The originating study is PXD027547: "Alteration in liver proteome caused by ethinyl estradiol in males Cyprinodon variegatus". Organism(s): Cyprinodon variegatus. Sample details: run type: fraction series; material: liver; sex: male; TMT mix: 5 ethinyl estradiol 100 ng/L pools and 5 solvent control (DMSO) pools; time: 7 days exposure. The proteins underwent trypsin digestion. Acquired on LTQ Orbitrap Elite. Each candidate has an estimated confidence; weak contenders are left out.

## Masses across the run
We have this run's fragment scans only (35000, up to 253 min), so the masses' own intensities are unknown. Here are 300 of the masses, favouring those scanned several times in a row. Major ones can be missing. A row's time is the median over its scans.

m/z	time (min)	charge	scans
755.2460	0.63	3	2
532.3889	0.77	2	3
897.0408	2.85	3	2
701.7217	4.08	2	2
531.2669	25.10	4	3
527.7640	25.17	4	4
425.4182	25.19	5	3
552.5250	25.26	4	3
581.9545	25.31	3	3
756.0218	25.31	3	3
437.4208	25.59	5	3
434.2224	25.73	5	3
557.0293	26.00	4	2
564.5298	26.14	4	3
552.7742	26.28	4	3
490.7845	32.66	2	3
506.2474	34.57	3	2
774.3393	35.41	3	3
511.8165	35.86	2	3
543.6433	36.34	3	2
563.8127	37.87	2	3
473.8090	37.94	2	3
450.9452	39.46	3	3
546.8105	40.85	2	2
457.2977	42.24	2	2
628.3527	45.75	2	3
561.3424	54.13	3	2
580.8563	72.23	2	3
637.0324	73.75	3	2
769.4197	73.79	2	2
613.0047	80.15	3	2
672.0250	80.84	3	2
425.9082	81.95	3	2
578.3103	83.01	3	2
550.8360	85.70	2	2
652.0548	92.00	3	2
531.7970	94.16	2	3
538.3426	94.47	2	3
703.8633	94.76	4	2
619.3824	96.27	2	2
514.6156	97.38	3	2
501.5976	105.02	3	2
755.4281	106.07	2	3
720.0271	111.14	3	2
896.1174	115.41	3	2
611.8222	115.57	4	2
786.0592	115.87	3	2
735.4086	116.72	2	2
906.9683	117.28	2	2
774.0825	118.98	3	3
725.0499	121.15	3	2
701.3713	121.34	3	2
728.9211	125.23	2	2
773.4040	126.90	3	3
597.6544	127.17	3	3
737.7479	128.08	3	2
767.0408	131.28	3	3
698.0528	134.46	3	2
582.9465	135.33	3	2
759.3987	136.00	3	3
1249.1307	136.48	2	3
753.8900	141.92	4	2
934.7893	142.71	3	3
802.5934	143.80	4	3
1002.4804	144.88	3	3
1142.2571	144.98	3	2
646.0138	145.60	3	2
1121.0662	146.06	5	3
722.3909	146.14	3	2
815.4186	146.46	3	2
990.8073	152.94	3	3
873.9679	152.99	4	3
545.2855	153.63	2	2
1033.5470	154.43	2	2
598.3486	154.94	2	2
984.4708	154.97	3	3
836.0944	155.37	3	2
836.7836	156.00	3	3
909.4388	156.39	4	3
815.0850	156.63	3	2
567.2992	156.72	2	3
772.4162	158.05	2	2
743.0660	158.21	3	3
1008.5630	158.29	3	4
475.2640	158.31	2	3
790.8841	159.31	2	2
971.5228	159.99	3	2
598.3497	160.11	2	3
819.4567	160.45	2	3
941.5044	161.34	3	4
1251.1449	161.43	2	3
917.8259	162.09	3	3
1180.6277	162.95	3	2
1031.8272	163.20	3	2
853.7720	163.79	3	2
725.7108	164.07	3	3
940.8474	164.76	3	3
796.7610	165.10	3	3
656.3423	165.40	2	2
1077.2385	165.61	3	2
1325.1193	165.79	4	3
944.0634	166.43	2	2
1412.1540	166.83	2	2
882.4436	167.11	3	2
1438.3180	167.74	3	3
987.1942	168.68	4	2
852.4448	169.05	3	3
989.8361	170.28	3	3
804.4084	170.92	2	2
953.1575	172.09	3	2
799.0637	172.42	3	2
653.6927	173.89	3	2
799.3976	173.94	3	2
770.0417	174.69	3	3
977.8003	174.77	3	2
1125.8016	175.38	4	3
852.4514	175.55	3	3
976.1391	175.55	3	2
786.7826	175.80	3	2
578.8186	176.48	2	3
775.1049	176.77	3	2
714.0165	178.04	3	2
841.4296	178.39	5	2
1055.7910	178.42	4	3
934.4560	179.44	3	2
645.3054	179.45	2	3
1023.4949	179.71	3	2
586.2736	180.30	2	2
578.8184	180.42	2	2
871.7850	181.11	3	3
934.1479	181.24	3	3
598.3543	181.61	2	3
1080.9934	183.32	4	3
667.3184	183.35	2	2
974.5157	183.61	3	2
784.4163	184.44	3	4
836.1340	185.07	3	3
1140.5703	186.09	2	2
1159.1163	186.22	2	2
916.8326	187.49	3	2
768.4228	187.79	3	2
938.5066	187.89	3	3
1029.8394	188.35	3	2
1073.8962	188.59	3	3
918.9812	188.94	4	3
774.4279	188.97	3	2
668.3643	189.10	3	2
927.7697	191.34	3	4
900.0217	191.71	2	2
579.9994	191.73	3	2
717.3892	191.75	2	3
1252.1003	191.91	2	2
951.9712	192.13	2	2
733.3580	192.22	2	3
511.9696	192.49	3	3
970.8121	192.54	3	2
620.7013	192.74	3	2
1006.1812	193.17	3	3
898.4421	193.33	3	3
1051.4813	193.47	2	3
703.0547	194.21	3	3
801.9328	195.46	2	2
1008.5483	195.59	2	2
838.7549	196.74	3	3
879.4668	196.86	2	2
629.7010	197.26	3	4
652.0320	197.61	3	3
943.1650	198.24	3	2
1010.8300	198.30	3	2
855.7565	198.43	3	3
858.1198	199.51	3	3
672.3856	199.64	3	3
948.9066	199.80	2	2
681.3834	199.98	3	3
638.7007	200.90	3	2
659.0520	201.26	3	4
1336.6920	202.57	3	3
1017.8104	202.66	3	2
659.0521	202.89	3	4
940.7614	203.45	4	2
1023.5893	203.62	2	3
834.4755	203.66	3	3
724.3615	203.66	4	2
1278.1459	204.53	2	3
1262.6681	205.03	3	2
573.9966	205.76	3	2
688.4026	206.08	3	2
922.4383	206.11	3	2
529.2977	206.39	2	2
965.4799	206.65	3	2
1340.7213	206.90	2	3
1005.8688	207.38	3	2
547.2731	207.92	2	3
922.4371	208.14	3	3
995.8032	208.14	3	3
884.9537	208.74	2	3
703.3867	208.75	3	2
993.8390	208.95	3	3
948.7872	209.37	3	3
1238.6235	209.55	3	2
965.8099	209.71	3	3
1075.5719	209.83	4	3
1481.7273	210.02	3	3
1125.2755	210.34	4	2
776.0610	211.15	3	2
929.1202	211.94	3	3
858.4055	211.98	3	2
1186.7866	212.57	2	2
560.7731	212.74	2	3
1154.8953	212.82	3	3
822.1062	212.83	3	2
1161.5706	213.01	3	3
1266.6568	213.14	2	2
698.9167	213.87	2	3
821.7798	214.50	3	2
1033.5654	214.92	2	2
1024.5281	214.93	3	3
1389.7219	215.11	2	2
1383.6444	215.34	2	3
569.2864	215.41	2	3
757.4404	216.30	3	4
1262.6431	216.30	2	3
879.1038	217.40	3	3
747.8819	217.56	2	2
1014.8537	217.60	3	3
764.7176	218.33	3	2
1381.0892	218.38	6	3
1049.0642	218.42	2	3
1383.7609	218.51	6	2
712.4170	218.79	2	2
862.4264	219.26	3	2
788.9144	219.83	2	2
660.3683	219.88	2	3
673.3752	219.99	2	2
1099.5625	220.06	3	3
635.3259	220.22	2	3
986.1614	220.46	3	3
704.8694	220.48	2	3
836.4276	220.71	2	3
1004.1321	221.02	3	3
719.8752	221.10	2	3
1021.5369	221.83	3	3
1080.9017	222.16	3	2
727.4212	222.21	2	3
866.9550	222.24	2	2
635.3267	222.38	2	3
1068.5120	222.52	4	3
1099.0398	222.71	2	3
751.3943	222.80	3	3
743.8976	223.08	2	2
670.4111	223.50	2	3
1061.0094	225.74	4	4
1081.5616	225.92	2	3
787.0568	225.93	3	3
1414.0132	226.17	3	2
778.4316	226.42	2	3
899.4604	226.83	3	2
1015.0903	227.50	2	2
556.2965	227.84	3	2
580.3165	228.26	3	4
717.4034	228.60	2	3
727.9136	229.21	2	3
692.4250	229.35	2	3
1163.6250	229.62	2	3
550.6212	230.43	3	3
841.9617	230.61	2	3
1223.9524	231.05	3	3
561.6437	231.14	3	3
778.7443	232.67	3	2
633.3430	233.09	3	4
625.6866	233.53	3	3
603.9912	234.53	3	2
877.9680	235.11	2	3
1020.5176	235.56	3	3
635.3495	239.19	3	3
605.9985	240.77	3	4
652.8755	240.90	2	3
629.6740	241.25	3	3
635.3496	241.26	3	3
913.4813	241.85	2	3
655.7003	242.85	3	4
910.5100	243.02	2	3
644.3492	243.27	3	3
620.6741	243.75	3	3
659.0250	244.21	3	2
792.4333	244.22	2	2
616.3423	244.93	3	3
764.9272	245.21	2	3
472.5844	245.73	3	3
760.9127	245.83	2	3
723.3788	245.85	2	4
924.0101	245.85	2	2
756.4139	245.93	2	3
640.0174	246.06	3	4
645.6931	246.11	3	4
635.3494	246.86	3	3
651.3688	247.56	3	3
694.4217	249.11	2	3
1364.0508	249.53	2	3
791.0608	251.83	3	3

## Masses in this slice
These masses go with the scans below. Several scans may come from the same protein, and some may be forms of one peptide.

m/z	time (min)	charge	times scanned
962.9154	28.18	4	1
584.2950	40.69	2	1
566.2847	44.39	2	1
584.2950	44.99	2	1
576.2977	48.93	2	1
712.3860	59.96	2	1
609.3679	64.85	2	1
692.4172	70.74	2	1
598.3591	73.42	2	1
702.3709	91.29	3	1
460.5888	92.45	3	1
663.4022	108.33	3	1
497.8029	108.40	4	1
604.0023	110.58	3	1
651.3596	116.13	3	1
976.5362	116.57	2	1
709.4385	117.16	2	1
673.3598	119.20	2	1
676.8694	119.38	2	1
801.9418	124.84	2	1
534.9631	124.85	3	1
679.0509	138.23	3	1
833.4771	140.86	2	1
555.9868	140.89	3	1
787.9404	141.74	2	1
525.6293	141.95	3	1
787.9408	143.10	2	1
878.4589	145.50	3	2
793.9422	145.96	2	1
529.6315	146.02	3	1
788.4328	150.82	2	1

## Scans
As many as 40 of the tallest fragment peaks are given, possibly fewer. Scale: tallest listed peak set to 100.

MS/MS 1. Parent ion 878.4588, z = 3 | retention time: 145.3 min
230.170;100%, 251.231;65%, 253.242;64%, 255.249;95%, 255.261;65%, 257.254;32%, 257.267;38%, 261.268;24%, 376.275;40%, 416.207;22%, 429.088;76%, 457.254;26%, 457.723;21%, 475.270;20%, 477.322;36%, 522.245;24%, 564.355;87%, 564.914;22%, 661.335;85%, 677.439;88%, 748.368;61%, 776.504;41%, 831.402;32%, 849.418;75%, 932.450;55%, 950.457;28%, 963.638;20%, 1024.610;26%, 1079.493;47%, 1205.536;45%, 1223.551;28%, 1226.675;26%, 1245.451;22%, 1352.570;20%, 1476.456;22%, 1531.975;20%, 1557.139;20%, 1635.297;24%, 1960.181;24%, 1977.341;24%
Assigned peaks:
230.170 → tag ion
376.275 → y1
457.254 → b3-H2O
475.270 → b3
477.322 → y2
564.355 → y3
661.335 → b5
677.439 → y4
748.368 → b6
776.504 → y5
831.402 → b7-H2O
849.418 → b7
932.450 → b8-H2O
950.457 → b8
1024.610 → y7
1079.493 → b9
1205.536 → b11-H2O
1223.551 → b11
1226.675 → y9
Likeliest peptide: (tmt)-SASADSTTEGSLADSFTVLSTK(tmt)
Chance of being right: 99%
Source protein: MacroH2A.1 histone (A0A3Q2GRJ7)

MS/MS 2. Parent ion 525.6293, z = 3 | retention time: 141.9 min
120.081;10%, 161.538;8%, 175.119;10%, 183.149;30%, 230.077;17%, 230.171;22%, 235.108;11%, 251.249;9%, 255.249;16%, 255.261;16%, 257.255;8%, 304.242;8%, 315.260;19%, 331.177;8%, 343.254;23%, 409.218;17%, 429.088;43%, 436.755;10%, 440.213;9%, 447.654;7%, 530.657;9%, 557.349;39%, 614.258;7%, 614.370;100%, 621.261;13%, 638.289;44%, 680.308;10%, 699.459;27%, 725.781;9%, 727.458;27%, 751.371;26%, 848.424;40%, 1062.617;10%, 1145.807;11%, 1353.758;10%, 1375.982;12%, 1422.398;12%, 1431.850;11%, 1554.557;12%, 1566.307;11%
Assigned peaks:
120.081 → immonium F
175.119 → y1
230.077 → int ND
230.171 → tag ion
235.108 → int FS
315.260 → a1
343.254 → b1
409.218 → y3
440.213 → int PIND
557.349 → b3
614.370 → b4
621.261 → y5-NH3
638.289 → y5
699.459 → a5
727.458 → b5
751.371 → y6
848.424 → y7
Likeliest peptide: (tmt)-IVDGLPINDFSR
Chance of being right: 99%
Source protein: Malate dehydrogenase (A0A3Q2D570)

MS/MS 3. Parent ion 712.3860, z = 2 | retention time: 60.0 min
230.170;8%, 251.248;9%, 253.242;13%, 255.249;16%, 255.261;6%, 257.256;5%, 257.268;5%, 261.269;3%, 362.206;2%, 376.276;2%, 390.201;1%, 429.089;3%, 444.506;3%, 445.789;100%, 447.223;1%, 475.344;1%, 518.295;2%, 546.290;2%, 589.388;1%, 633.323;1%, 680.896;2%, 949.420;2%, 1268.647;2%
Assigned peaks:
230.170 → tag ion
362.206 → a1
376.276 → y1
390.201 → b1
447.223 → b2
475.344 → y2
518.295 → a3
546.290 → b3
589.388 → y3
633.323 → b4
949.420 → b7
Likeliest peptide: (tmt)-C(cam)GVSSN(deam)NVK(tmt)
Chance of being right: 80%
Source protein: Malate dehydrogenase (A0A3Q2D570), if the peptide is right

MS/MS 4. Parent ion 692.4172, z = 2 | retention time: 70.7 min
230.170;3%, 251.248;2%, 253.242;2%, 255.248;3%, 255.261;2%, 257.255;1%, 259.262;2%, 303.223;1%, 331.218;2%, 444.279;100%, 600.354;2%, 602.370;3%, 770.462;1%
Assigned peaks:
230.170 → tag ion
303.223 → a1
331.218 → b1
602.370 → y3
770.462 → y5
Likeliest peptide: (tmt)-TPVSPAPEK(tmt)
Chance of being right: 75%
Source protein: MacroH2A.1 histone (A0A3Q2GRJ7), if the peptide is right

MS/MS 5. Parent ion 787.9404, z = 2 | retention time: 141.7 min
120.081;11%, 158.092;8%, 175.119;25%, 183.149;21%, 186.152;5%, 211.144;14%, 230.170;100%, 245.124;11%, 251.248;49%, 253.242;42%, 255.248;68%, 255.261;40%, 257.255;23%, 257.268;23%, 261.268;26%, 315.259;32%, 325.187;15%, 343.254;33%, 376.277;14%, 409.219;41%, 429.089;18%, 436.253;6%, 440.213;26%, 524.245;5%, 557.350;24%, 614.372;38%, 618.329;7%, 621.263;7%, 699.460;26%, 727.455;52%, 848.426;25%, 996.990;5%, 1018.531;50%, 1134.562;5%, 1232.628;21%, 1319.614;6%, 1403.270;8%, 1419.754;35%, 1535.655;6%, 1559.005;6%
Same neutral mass as scan 2, at another charge and at about the same time. Shared peaks include scan 2's b1, b3, b4, b5, y1, y3 and y7.
Assigned peaks:
120.081 → immonium F
158.092 → y1-NH3
175.119 → y1
230.170 → tag ion
245.124 → y2-NH3
315.259 → a1
325.187 → int PIN
343.254 → b1
409.219 → y3
440.213 → int PIND
524.245 → y4
557.350 → b3
614.372 → b4
621.263 → y5-NH3
699.460 → a5
727.455 → b5
848.426 → y7
1018.531 → y9
1232.628 → y11
Likeliest peptide: (tmt)-IVDGLPINDFSR
Chance of being right: 99%
Source protein: Malate dehydrogenase (A0A3Q2D570)

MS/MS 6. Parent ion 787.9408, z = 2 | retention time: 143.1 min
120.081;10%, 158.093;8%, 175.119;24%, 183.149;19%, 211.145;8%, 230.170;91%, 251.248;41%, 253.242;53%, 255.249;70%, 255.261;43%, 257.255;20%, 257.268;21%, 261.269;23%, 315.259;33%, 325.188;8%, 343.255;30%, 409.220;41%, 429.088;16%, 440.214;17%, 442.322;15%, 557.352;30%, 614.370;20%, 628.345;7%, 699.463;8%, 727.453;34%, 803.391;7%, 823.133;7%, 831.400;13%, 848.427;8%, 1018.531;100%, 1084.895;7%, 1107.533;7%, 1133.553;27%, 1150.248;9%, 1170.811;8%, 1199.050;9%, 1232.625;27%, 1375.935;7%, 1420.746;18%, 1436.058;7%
The same precursor as scan 5. The peaks in common include scan 5's b3, b4, b5, y1, y3, y7, y9 and y11.
Assigned peaks:
120.081 → immonium F
158.093 → y1-NH3
175.119 → y1
183.149 → int LP-CO
211.145 → int LP
230.170 → tag ion
315.259 → a1
325.188 → int PIN
343.255 → b1
409.220 → y3
440.214 → int PIND
442.322 → b2
557.352 → b3
614.370 → b4
699.463 → a5
727.453 → b5
831.400 → y7-NH3
848.427 → y7
1018.531 → y9
1133.553 → y10
1232.625 → y11
Likeliest peptide: (tmt)-IVDGLPINDFSR
Chance of being right: 99%
Source protein: Malate dehydrogenase (A0A3Q2D570)

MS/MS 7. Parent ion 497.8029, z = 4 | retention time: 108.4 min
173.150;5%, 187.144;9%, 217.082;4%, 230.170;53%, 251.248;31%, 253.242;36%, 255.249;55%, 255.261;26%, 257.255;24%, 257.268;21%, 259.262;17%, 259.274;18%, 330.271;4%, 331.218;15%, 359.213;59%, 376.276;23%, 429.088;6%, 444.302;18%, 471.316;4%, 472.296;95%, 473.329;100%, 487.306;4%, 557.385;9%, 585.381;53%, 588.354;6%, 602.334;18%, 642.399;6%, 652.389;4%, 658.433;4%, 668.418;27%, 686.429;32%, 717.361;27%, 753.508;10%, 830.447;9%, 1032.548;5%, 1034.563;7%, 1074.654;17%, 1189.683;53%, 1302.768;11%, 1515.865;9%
Assigned peaks:
230.170 → tag ion
331.218 → a1
359.213 → b1
376.276 → y1
444.302 → a2
472.296 → b2
473.329 → y2
487.306 → int EK(tmt)
557.385 → a3
585.381 → b3
588.354 → y3
602.334 → int DEK(tmt)
658.433 → a4
668.418 → b4-H2O
686.429 → b4
717.361 → int DEK(tmt)D
1074.654 → y5
1189.683 → y6
1302.768 → y7
1515.865 → b9
Likeliest peptide: (tmt)-ELLTLDEK(tmt)DPK(tmt)
Chance of being right: 99%
Source protein: Small ribosomal subunit protein uS4 (A0A3Q2FMP9)

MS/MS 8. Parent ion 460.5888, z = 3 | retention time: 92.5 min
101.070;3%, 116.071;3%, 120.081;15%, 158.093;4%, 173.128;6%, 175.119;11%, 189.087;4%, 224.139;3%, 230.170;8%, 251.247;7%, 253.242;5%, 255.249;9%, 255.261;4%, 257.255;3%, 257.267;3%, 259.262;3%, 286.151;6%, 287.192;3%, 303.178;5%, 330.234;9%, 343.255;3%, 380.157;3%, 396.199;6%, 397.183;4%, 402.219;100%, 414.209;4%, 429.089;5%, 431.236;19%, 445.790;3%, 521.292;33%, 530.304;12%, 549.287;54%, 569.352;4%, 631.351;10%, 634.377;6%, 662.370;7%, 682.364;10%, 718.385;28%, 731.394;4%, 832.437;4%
Assigned peaks:
101.070 → immonium Q
120.081 → immonium F
158.093 → y1-NH3
175.119 → y1
189.087 → int ST
230.170 → tag ion
286.151 → y2-NH3
287.192 → b1
303.178 → y2
402.219 → b2
414.209 → y3-NH3
431.236 → y3
521.292 → a3
530.304 → y4
549.287 → b3
631.351 → y5
634.377 → a4
662.370 → b4
718.385 → y6
731.394 → b5-H2O
832.437 → b6-H2O
Likeliest peptide: (tmt)-GDFISTVQQR
Chance of being right: 99%
Source protein: Malate dehydrogenase (A0A3Q2D570)

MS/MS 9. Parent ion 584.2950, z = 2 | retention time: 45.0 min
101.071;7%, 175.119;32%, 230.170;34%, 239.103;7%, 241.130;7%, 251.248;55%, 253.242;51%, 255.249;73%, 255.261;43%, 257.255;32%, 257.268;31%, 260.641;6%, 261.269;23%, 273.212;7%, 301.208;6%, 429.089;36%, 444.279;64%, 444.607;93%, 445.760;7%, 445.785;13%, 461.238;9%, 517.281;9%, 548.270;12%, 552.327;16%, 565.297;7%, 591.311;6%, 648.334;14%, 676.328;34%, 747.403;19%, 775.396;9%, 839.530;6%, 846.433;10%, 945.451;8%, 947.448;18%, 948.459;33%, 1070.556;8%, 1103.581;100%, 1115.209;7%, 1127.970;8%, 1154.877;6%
Assigned peaks:
101.071 → immonium Q
175.119 → y1
230.170 → tag ion
273.212 → a1
301.208 → b1
461.238 → b2
548.270 → b3
648.334 → a4
676.328 → b4
747.403 → a5
775.396 → b5
846.433 → b6
Likeliest peptide: (tmt)-AC(cam)SQVAM(ox)R
Chance of being right: 90%
Source protein: Malate dehydrogenase (A0A3Q2D570)

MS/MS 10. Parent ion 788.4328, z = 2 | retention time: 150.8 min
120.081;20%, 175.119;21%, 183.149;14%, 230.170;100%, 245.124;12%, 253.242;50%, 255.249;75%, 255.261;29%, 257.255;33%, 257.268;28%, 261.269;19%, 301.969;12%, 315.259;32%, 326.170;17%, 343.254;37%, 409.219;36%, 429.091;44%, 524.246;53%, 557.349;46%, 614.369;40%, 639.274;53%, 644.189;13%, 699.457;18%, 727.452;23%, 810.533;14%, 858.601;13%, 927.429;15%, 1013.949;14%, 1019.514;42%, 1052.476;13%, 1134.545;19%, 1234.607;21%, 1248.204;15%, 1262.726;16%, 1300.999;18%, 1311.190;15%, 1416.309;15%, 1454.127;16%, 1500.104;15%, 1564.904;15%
Against scan 6, the neutral mass is about 0.98 Da heavier. The peaks in common include that scan's b1, b3, b4, b5, y1 and y3. Shifted by that mass: scan 6's y9 to 1019.514, y10 to 1134.545.
Assigned peaks:
120.081 → immonium F
175.119 → y1
230.170 → tag ion
245.124 → y2-NH3
315.259 → a1
326.170 → int PIN(deam)
343.254 → b1
409.219 → y3
524.246 → y4
557.349 → b3
614.369 → b4
639.274 → y5
699.457 → a5
727.452 → b5
1019.514 → y9
1134.545 → y10
Likeliest peptide: (tmt)-IVDGLPIN(deam)DFSR
Chance of being right: 99%
Source protein: Malate dehydrogenase (A0A3Q2D570)

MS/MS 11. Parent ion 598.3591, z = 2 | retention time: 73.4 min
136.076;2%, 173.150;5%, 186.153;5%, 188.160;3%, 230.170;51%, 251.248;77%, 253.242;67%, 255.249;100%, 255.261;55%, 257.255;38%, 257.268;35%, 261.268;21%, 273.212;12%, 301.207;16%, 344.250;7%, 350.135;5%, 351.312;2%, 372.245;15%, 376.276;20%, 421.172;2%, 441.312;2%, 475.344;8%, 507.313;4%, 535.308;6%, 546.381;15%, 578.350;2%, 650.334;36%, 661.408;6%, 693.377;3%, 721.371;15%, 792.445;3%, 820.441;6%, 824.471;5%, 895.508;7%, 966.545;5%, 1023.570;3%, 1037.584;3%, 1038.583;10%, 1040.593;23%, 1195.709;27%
Assigned peaks:
136.076 → immonium Y
230.170 → tag ion
273.212 → a1
301.207 → b1
344.250 → a2
350.135 → int AYD
372.245 → b2
376.276 → y1
421.172 → int AYDA
475.344 → y2
507.313 → a3
535.308 → b3
546.381 → y3
650.334 → b4
661.408 → y4
693.377 → a5
721.371 → b5
792.445 → a6
820.441 → b6
824.471 → y5
895.508 → y6
1195.709 → p
Likeliest peptide: (tmt)-AAYDAVK(tmt)
Chance of being right: 99%
Source protein: Malate dehydrogenase (A0A3Q2D570)

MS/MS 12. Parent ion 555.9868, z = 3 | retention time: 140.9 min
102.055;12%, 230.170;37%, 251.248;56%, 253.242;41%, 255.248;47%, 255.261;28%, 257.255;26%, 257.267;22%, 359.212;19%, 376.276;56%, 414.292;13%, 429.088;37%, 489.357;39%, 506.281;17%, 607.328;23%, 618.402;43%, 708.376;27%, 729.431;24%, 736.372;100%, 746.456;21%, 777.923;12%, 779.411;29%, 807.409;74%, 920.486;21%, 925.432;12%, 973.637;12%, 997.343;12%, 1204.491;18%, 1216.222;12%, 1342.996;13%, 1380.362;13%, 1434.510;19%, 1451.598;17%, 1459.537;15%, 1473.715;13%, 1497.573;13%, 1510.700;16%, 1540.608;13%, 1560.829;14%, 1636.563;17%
Assigned peaks:
102.055 → immonium E
230.170 → tag ion
359.212 → b1
376.276 → y1
489.357 → y2
506.281 → b2
607.328 → b3
618.402 → y3
708.376 → a4
729.431 → y4-NH3
736.372 → b4
746.456 → y4
779.411 → a5
807.409 → b5
920.486 → b6
Likeliest peptide: (tmt)-EFTEALQELK(tmt)
Chance of being right: 99%
Source protein: MacroH2A.1 histone (A0A3Q2GRJ7)

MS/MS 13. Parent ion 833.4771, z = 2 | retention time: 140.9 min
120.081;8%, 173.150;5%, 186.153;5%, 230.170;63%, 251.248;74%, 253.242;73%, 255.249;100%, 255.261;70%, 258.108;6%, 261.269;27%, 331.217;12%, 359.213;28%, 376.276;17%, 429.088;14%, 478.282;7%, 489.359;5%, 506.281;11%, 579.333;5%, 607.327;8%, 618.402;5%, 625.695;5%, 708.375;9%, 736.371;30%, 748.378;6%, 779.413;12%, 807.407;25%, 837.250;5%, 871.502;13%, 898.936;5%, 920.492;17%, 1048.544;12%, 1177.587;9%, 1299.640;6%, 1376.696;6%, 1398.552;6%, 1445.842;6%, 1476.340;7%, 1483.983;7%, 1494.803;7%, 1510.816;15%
The same neutral mass as scan 12, in a different charge state and at about the same time. Recurring here: that scan's b2, b3, b4, b5, b6, y1, y2 and y3.
Assigned peaks:
120.081 → immonium F
230.170 → tag ion
331.217 → a1
359.213 → b1
376.276 → y1
478.282 → a2
489.359 → y2
506.281 → b2
579.333 → a3
607.327 → b3
618.402 → y3
708.375 → a4
736.371 → b4
779.413 → a5
807.407 → b5
920.492 → b6
1048.544 → b7
1177.587 → b8
Likeliest peptide: (tmt)-EFTEALQELK(tmt)
Chance of being right: 99%
Source protein: MacroH2A.1 histone (A0A3Q2GRJ7)

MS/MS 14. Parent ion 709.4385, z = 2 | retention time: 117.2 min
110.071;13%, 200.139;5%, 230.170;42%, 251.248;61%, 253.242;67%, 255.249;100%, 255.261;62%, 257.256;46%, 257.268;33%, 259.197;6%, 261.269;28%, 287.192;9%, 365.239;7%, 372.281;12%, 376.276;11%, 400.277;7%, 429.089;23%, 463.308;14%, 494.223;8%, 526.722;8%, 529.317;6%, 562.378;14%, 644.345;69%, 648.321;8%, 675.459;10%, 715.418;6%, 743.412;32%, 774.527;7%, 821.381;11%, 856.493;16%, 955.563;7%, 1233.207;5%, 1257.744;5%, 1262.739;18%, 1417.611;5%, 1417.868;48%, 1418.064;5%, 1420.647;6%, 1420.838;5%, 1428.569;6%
Assigned peaks:
230.170 → tag ion
259.197 → a1
287.192 → b1
372.281 → a2
376.276 → y1
400.277 → b2
463.308 → y2
529.317 → b3
562.378 → y3
644.345 → b4
675.459 → y4
715.418 → a5
743.412 → b5
774.527 → y5
856.493 → b6
955.563 → b7
1417.868 → p
Likeliest peptide: (tmt)-GIEDVIVSK(tmt)
Chance of being right: 99%
Source protein: Crooked neck-like protein 1 (A0A3Q2GKL4)

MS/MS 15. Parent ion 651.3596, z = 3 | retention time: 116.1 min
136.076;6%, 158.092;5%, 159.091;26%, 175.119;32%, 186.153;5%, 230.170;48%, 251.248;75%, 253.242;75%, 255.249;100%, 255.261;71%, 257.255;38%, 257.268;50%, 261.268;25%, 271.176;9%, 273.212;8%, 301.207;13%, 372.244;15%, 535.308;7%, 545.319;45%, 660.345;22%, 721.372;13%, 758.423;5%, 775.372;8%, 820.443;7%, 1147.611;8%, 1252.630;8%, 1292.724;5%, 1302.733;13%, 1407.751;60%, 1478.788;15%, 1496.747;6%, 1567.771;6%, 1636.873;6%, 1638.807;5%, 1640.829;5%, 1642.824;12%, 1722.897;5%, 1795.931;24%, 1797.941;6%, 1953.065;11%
Compared with scan 11, the neutral mass is about 756.35 Da heavier. Shared peaks include scan 11's b1, b2, b3, b5 and b6. Moved by the same mass: scan 11's y3 to 1302.733 (y9 here).
Assigned peaks:
136.076 → immonium Y
158.092 → y1-NH3
159.091 → immonium W
175.119 → y1
230.170 → tag ion
271.176 → y2-NH3
273.212 → a1
301.207 → b1
372.244 → b2
535.308 → b3
545.319 → y4
660.345 → y5
721.372 → b5
775.372 → y6
820.443 → b6
1292.724 → b8
1302.733 → y9
1407.751 → b9
1478.788 → b10
Likeliest peptide: (tmt)-AAYDAVK(tmt)DDAWLR
Chance of being right: 99%
Source protein: Malate dehydrogenase (A0A3Q2D570)

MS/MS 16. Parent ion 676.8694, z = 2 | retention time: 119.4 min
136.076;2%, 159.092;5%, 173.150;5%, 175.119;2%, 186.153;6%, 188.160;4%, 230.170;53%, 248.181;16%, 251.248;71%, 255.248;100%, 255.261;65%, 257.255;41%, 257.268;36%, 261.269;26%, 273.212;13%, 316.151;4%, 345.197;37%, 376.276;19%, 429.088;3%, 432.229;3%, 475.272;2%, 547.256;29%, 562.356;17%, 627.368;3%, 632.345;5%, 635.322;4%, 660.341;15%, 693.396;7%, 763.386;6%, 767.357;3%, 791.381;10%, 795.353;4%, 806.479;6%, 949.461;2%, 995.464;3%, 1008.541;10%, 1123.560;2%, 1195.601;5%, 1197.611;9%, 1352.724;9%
Assigned peaks:
159.092 → immonium W
230.170 → tag ion
316.151 → int SDL
345.197 → b1
376.276 → y1
432.229 → b2
547.256 → b3
562.356 → y2
632.345 → a4
660.341 → b4
693.396 → y3
763.386 → a5
791.381 → b5
806.479 → y4
1008.541 → y6
1352.724 → p
Likeliest peptide: (tmt)-N(deam)SDLMWK(tmt)
Chance of being right: 99%
Source protein: Dihydropteridine reductase (A0A3Q2DL96)

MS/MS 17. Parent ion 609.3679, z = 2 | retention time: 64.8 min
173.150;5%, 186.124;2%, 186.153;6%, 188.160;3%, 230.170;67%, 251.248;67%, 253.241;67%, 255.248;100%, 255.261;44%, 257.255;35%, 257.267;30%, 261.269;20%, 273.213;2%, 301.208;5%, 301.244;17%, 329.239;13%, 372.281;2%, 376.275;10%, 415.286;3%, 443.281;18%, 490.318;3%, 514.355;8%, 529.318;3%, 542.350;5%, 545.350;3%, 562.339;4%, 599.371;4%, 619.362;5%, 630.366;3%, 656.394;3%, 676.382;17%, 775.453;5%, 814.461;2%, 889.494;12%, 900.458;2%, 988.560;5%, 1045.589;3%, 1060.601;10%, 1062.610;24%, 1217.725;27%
Assigned peaks:
230.170 → tag ion
301.244 → a1
329.239 → b1
376.275 → y1
415.286 → a2
443.281 → b2
514.355 → a3
542.350 → b3
562.339 → y3
599.371 → b4
619.362 → y4
656.394 → b5
676.382 → y5
775.453 → y6
889.494 → y7
1217.725 → p
Likeliest peptide: (tmt)-VNVGGGEK(tmt)
Chance of being right: 99%
Source protein: Malate dehydrogenase (A0A3Q2D570)

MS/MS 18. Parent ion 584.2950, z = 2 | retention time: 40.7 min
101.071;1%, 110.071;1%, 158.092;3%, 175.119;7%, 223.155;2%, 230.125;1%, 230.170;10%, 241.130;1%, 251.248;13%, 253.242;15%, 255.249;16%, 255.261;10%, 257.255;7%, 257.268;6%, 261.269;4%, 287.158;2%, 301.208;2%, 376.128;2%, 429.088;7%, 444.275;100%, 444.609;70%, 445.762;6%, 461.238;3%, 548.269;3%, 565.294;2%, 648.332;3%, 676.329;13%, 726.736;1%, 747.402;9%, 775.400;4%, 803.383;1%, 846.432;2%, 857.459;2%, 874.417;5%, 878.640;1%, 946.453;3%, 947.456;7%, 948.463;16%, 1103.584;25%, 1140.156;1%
Same precursor as scan 9, but 4 min earlier. The peaks in common include scan 9's b1, b2, b3, b4, b5, b6 and y1.
Assigned peaks:
101.071 → immonium Q
158.092 → y1-NH3
175.119 → y1
230.170 → tag ion
301.208 → b1
461.238 → b2
548.269 → b3
648.332 → a4
676.329 → b4
747.402 → a5
775.400 → b5
803.383 → y7-CH4SO
846.432 → b6
Likeliest peptide: (tmt)-AC(cam)SQVAM(ox)R
Chance of being right: 90%
Source protein: Malate dehydrogenase (A0A3Q2D570)

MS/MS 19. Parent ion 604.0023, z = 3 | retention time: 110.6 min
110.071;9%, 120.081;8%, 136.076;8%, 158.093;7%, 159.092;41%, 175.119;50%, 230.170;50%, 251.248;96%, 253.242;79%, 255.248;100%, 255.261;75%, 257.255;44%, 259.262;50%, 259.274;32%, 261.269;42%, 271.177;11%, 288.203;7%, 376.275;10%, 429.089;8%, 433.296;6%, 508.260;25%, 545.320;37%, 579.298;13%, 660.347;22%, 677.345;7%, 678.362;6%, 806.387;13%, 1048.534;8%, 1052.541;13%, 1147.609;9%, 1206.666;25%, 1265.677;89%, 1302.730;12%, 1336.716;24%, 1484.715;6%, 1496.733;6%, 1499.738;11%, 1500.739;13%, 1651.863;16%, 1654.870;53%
Against scan 15, this peptide measures about 142.07 Da lighter. The peaks in common include scan 15's y1, y4, y5 and y9. Moved by the same mass: that scan's b5 to 579.298 (b3 here), b6 to 678.362 (b4 here), b9 to 1265.677 (b7 here), b10 to 1336.716 (b8 here).
Assigned peaks:
136.076 → immonium Y
158.093 → y1-NH3
159.092 → immonium W
175.119 → y1
230.170 → tag ion
271.177 → y2-NH3
288.203 → y2
508.260 → b2
545.320 → y4
579.298 → b3
660.347 → y5
678.362 → b4
1265.677 → b7
1302.730 → y9
1336.716 → b8
Likeliest peptide: (tmt)-YDAVK(tmt)DDAWLR
Chance of being right: 99%
Source protein: Malate dehydrogenase (A0A3Q2D570)

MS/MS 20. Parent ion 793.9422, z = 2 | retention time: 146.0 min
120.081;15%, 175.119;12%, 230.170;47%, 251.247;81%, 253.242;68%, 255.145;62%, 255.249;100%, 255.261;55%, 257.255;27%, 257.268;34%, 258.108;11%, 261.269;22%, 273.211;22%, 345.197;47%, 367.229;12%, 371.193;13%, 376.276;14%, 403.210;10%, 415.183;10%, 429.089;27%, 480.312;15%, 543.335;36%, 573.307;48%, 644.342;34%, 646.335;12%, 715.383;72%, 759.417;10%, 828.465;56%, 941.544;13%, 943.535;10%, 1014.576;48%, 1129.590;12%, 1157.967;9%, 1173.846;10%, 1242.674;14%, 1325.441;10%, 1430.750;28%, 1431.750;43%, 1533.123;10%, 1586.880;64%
Assigned peaks:
175.119 → y1
230.170 → tag ion
255.145 → y2-NH3
258.108 → int DAA
345.197 → b1
371.193 → int IDAA
403.210 → y3
573.307 → b3
644.342 → b4
646.335 → y6
715.383 → b5
759.417 → y7
828.465 → b6
941.544 → b7
943.535 → y9
1014.576 → y10
1129.590 → y11
1242.674 → y12
1586.880 → p
Likeliest peptide: (tmt)-DIDAAILVGSMPR
Chance of being right: 99%
Source protein: Malate dehydrogenase (A0A3Q2D570)

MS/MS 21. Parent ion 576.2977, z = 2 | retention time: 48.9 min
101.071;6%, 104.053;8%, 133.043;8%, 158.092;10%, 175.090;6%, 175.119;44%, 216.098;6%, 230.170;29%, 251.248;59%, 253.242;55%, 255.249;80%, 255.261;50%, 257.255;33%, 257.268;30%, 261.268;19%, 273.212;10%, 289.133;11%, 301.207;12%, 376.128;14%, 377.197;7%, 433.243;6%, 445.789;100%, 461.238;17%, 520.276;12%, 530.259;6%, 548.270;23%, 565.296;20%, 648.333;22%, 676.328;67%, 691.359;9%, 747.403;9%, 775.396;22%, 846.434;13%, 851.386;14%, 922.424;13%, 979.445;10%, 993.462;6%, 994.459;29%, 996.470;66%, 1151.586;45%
Against scan 9, this peptide measures about 15.99 Da lighter. Shared peaks include scan 9's b1, b2, b3, b4, b5, b6 and y1.
Assigned peaks:
101.071 → immonium Q
104.053 → immonium M
133.043 → immonium C(cam)
158.092 → y1-NH3
175.119 → y1
230.170 → tag ion
273.212 → a1
289.133 → y2-NH3
301.207 → b1
376.128 → int C(cam)SQ
377.197 → y3
433.243 → a2
461.238 → b2
520.276 → a3
530.259 → b3-H2O
548.270 → b3
648.333 → a4
676.328 → b4
691.359 → y6
747.403 → a5
775.396 → b5
846.434 → b6
851.386 → y7
1151.586 → p
Likeliest peptide: (tmt)-AC(cam)SQVAMR
Chance of being right: 99%
Source protein: Malate dehydrogenase (A0A3Q2D570)

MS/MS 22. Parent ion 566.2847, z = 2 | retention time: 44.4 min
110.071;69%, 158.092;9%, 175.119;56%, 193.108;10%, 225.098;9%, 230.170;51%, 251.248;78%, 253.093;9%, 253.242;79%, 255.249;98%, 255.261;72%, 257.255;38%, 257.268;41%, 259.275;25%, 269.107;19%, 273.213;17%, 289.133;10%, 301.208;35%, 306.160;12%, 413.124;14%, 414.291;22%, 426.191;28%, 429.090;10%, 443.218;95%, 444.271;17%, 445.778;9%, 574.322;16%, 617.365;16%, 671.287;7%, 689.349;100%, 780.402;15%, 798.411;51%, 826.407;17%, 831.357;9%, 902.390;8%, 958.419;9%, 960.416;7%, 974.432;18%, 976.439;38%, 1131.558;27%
Assigned peaks:
110.071 → immonium H
158.092 → y1-NH3
175.119 → y1
230.170 → tag ion
273.213 → a1
289.133 → y2-NH3
301.208 → b1
306.160 → y2
413.124 → int C(cam)DH
414.291 → b2
426.191 → y3-NH3
443.218 → y3
574.322 → b3
689.349 → b4
798.411 → a5
826.407 → b5
831.357 → y6
1131.558 → p
Likeliest peptide: (tmt)-AIC(cam)DHMR
Chance of being right: 99%
Source protein: Malate dehydrogenase (A0A3Q2D570)

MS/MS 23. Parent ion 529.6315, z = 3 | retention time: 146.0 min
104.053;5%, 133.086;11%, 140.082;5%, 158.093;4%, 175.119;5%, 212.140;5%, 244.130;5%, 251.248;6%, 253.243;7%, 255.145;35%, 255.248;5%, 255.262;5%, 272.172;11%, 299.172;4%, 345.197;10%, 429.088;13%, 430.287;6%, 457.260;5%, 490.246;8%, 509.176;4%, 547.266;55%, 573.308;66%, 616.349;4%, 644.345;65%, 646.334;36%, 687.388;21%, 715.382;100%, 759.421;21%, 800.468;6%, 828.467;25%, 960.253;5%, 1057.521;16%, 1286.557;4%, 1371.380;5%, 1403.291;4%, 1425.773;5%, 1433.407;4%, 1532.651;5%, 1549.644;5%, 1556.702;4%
The same neutral mass as scan 20, at another charge and at about the same time. Shared peaks include that scan's b1, b3, b4, b5, b6, y1, y6 and y7.
Assigned peaks:
104.053 → immonium M
158.093 → y1-NH3
175.119 → y1
244.130 → int VGS
255.145 → y2-NH3
272.172 → y2
345.197 → b1
430.287 → a2
490.246 → y4
547.266 → y5
573.308 → b3
616.349 → a4
644.345 → b4
646.334 → y6
687.388 → a5
715.382 → b5
759.421 → y7
800.468 → a6
828.467 → b6
Likeliest peptide: (tmt)-DIDAAILVGSMPR
Chance of being right: 99%
Source protein: Malate dehydrogenase (A0A3Q2D570)

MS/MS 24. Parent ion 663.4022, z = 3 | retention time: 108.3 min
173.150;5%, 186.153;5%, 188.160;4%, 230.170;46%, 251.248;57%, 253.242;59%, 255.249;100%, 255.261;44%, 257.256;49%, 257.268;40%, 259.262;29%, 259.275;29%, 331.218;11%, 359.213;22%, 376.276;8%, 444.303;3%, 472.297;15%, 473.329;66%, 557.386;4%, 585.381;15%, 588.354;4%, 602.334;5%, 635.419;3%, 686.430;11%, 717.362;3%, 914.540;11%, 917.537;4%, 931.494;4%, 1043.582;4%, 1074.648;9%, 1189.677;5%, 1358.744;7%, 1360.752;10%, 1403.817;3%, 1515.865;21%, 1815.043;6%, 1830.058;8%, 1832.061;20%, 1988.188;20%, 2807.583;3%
The same neutral mass as scan 7, in a different charge state and at about the same time. The peaks in common include that scan's b3, b4, b9, y1, y2, y3, y5 and y6.
Assigned peaks:
230.170 → tag ion
331.218 → a1
359.213 → b1
376.276 → y1
444.303 → a2
472.297 → b2
473.329 → y2
557.386 → a3
585.381 → b3
588.354 → y3
602.334 → int DEK(tmt)
686.430 → b4
717.362 → int DEK(tmt)D
914.540 → b6
1043.582 → b7
1074.648 → y5
1189.677 → y6
1403.817 → y8
1515.865 → b9
1988.188 → p
Likeliest peptide: (tmt)-ELLTLDEK(tmt)DPK(tmt)
Chance of being right: 99%
Source protein: Small ribosomal subunit protein uS4 (A0A3Q2FMP9)

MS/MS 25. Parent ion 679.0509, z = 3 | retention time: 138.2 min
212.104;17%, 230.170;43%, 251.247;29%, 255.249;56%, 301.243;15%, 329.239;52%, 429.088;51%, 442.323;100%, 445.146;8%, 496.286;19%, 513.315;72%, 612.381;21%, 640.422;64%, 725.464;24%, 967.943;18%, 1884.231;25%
Assigned peaks:
212.104 → int PN
230.170 → tag ion
301.243 → a1
329.239 → b1
442.323 → b2
496.286 → y4-NH3
513.315 → y4
612.381 → y5
640.422 → b4
725.464 → y6
Likeliest peptide: (tmt)-VIPTPNN(deam)GSAELVPLQR
Chance of being right: 75%
Alternative assignments: (tmt)-VIPTPN(deam)NGSAELVPLQR [15%]
Source protein: Endoplasmic reticulum transmembrane helix translocase (A0A3Q2FBU2)

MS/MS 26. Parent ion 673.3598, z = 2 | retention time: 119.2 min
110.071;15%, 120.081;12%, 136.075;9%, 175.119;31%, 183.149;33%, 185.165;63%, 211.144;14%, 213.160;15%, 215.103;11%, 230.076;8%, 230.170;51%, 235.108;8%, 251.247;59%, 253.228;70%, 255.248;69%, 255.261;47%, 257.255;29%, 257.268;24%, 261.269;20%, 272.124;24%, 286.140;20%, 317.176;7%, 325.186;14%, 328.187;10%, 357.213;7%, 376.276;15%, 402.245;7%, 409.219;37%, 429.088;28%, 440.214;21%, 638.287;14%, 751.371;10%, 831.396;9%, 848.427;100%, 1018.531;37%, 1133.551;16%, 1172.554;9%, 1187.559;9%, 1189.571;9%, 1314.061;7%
Relative to scan 2, the neutral mass is about 229.16 Da lighter. The peaks in common include scan 2's y1, y3, y5, y6 and y7. Moved by the same mass: that scan's b3 to 328.187.
Assigned peaks:
120.081 → immonium F
175.119 → y1
185.165 → a2
213.160 → b2
272.124 → int VDG
286.140 → int DGL
325.186 → int PIN
328.187 → b3
409.219 → y3
440.214 → int PIND
638.287 → y5
751.371 → y6
831.396 → y7-NH3
848.427 → y7
1018.531 → y9
1133.551 → y10
Likeliest peptide: IVDGLPINDFSR
Chance of being right: 99%
Source protein: Malate dehydrogenase (A0A3Q2D570)

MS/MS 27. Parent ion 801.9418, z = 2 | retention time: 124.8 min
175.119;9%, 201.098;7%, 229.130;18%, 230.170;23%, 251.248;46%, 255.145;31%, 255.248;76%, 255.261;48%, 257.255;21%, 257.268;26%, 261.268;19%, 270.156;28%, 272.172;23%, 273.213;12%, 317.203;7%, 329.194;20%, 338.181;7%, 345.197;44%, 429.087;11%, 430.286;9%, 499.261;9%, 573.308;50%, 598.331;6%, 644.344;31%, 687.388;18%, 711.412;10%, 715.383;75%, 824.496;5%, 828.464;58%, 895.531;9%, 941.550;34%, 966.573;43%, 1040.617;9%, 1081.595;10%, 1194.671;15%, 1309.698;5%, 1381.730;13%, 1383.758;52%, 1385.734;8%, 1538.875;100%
Against scan 23, the neutral mass is about 16.00 Da heavier. Recurring here: that scan's b1, b3, b4, b5, b6, y1 and y2.
Assigned peaks:
175.119 → y1
230.170 → tag ion
255.145 → y2-NH3
272.172 → y2
317.203 → a1
345.197 → b1
430.286 → a2
499.261 → y5-CH4SO
573.308 → b3
598.331 → y6-CH4SO
644.344 → b4
687.388 → a5
711.412 → y7-CH4SO
715.383 → b5
824.496 → y8-CH4SO
828.464 → b6
895.531 → y9-CH4SO
941.550 → b7
966.573 → y10-CH4SO
1040.617 → b8
1081.595 → y11-CH4SO
Likeliest peptide: (tmt)-DIDAAILVGSM(ox)PR
Chance of being right: 99%
Source protein: Malate dehydrogenase (A0A3Q2D570)

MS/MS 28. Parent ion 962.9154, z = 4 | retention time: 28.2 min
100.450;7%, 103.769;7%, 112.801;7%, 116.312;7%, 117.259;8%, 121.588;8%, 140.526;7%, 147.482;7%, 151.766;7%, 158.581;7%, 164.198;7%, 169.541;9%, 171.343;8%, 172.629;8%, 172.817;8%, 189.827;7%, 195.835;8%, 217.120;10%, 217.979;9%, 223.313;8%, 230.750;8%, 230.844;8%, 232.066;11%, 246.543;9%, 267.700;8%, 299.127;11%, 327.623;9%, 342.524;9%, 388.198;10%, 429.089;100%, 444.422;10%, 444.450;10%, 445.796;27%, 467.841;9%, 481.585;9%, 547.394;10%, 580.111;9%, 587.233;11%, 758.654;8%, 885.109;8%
Assigned peaks: nothing assigned
Likeliest peptide: no reliable match

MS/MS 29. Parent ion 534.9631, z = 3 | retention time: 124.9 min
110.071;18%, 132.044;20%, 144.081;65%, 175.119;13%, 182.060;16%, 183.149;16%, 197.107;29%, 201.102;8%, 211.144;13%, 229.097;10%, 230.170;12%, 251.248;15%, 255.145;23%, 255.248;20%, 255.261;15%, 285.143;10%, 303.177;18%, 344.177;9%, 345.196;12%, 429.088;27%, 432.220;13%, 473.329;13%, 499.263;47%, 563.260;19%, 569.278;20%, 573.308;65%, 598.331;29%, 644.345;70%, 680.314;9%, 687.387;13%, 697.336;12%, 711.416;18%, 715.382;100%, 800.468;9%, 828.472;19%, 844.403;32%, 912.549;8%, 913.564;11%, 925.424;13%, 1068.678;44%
The same neutral mass as scan 27, at another charge and at about the same time. The peaks in common include scan 27's b1, b3, b4, b5, b6 and y1.
Assigned peaks:
175.119 → y1
230.170 → tag ion
255.145 → y2-NH3
345.196 → b1
499.263 → y5-CH4SO
563.260 → y5
573.308 → b3
598.331 → y6-CH4SO
644.345 → b4
687.387 → a5
711.416 → y7-CH4SO
715.382 → b5
800.468 → a6
828.472 → b6
Likeliest peptide: (tmt)-DIDAAILVGSM(ox)PR
Chance of being right: 99%
Source protein: Malate dehydrogenase (A0A3Q2D570)

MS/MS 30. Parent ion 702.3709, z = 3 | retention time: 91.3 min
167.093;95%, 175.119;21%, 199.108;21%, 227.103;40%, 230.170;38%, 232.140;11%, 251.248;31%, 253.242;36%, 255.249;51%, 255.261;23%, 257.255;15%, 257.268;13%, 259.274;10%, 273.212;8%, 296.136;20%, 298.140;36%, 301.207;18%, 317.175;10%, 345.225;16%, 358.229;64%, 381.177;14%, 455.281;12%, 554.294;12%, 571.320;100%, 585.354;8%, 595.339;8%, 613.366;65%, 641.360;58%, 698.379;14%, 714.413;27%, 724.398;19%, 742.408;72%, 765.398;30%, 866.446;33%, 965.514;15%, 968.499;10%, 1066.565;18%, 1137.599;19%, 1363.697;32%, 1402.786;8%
Assigned peaks:
175.119 → y1
230.170 → tag ion
232.140 → y2
965.514 → y6
1066.565 → y7
Likeliest peptide: (tmt)-WM(ox)TYVLTK(tmt)C(cam)ESGR
Chance of being right: 55%
Source protein: Mitogen-activated protein kinase kinase kinase 4 (A0A3Q2E3B9), if the peptide is right

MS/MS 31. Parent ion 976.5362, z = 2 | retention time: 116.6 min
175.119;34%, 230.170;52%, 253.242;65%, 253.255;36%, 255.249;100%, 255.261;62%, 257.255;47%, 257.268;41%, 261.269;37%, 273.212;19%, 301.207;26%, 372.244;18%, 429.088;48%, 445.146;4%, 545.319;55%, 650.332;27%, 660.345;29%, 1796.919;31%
Same neutral mass as scan 15, in a different charge state and at about the same time. The peaks in common include scan 15's b1, b2, y1, y4 and y5.
Assigned peaks:
175.119 → y1
230.170 → tag ion
273.212 → a1
301.207 → b1
372.244 → b2
545.319 → y4
650.332 → b4
660.345 → y5
Likeliest peptide: (tmt)-AAYDAVK(tmt)DDAWLR
Chance of being right: 99%
Source protein: Malate dehydrogenase (A0A3Q2D570)

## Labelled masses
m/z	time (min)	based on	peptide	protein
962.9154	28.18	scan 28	unlabelled	-
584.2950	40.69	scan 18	(tmt)-AC(cam)SQVAM(ox)R	Malate dehydrogenase (A0A3Q2D570)
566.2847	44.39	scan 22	(tmt)-AIC(cam)DHMR	Malate dehydrogenase (A0A3Q2D570)
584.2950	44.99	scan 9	(tmt)-AC(cam)SQVAM(ox)R	Malate dehydrogenase (A0A3Q2D570)
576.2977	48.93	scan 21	(tmt)-AC(cam)SQVAMR	Malate dehydrogenase (A0A3Q2D570)
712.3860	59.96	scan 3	(tmt)-C(cam)GVSSN(deam)NVK(tmt) (uncertain)	Malate dehydrogenase (A0A3Q2D570), if the peptide is right
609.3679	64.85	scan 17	(tmt)-VNVGGGEK(tmt)	Malate dehydrogenase (A0A3Q2D570)
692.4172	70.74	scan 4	(tmt)-TPVSPAPEK(tmt) (uncertain)	MacroH2A.1 histone (A0A3Q2GRJ7), if the peptide is right
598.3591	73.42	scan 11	(tmt)-AAYDAVK(tmt)	Malate dehydrogenase (A0A3Q2D570)
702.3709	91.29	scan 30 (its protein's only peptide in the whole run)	(tmt)-WM(ox)TYVLTK(tmt)C(cam)ESGR (uncertain)	Mitogen-activated protein kinase kinase kinase 4 (A0A3Q2E3B9), if the peptide is right (rests on one peptide)
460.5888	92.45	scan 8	(tmt)-GDFISTVQQR	Malate dehydrogenase (A0A3Q2D570)
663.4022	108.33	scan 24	(tmt)-ELLTLDEK(tmt)DPK(tmt)	Small ribosomal subunit protein uS4 (A0A3Q2FMP9)
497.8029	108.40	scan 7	(tmt)-ELLTLDEK(tmt)DPK(tmt)	Small ribosomal subunit protein uS4 (A0A3Q2FMP9)
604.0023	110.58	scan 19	(tmt)-YDAVK(tmt)DDAWLR	Malate dehydrogenase (A0A3Q2D570)
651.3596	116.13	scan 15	(tmt)-AAYDAVK(tmt)DDAWLR	Malate dehydrogenase (A0A3Q2D570)
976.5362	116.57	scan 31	(tmt)-AAYDAVK(tmt)DDAWLR	Malate dehydrogenase (A0A3Q2D570)
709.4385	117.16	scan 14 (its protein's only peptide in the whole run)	(tmt)-GIEDVIVSK(tmt)	Crooked neck-like protein 1 (A0A3Q2GKL4) (rests on one peptide)
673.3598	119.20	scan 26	IVDGLPINDFSR	Malate dehydrogenase (A0A3Q2D570)
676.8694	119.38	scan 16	(tmt)-N(deam)SDLMWK(tmt)	Dihydropteridine reductase (A0A3Q2DL96)
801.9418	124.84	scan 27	(tmt)-DIDAAILVGSM(ox)PR	Malate dehydrogenase (A0A3Q2D570)
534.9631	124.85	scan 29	(tmt)-DIDAAILVGSM(ox)PR	Malate dehydrogenase (A0A3Q2D570)
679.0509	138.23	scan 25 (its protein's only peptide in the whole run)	(tmt)-VIPTPNN(deam)GSAELVPLQR (uncertain)	Endoplasmic reticulum transmembrane helix translocase (A0A3Q2FBU2) (rests on one peptide)
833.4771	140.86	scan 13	(tmt)-EFTEALQELK(tmt)	MacroH2A.1 histone (A0A3Q2GRJ7)
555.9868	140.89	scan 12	(tmt)-EFTEALQELK(tmt)	MacroH2A.1 histone (A0A3Q2GRJ7)
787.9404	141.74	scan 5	(tmt)-IVDGLPINDFSR	Malate dehydrogenase (A0A3Q2D570)
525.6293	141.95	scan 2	(tmt)-IVDGLPINDFSR	Malate dehydrogenase (A0A3Q2D570)
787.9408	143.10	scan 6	(tmt)-IVDGLPINDFSR	Malate dehydrogenase (A0A3Q2D570)
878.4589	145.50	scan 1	(tmt)-SASADSTTEGSLADSFTVLSTK(tmt)	MacroH2A.1 histone (A0A3Q2GRJ7)
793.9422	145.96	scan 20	(tmt)-DIDAAILVGSMPR	Malate dehydrogenase (A0A3Q2D570)
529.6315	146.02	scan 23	(tmt)-DIDAAILVGSMPR	Malate dehydrogenase (A0A3Q2D570)
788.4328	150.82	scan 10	(tmt)-IVDGLPIN(deam)DFSR	Malate dehydrogenase (A0A3Q2D570)

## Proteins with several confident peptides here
- Scans 1, 12 and 13: 2 peptides of MacroH2A.1 histone (A0A3Q2GRJ7). These scans cover residues 164-185 and 236-245 of its 368 residues. Scan 4 may belong here too.
- Scans 2, 5, 6, 8, 9, 10, 11, 15, 17, 18, 19, 20, 21, 22, 23, 26, 27, 29 and 31: 9 peptides of Malate dehydrogenase (A0A3Q2D570). These scans cover residues 97-109, 180-187, 217-247, 266-272 and 316-327 of its 350 residues. Scan 3 may belong here too.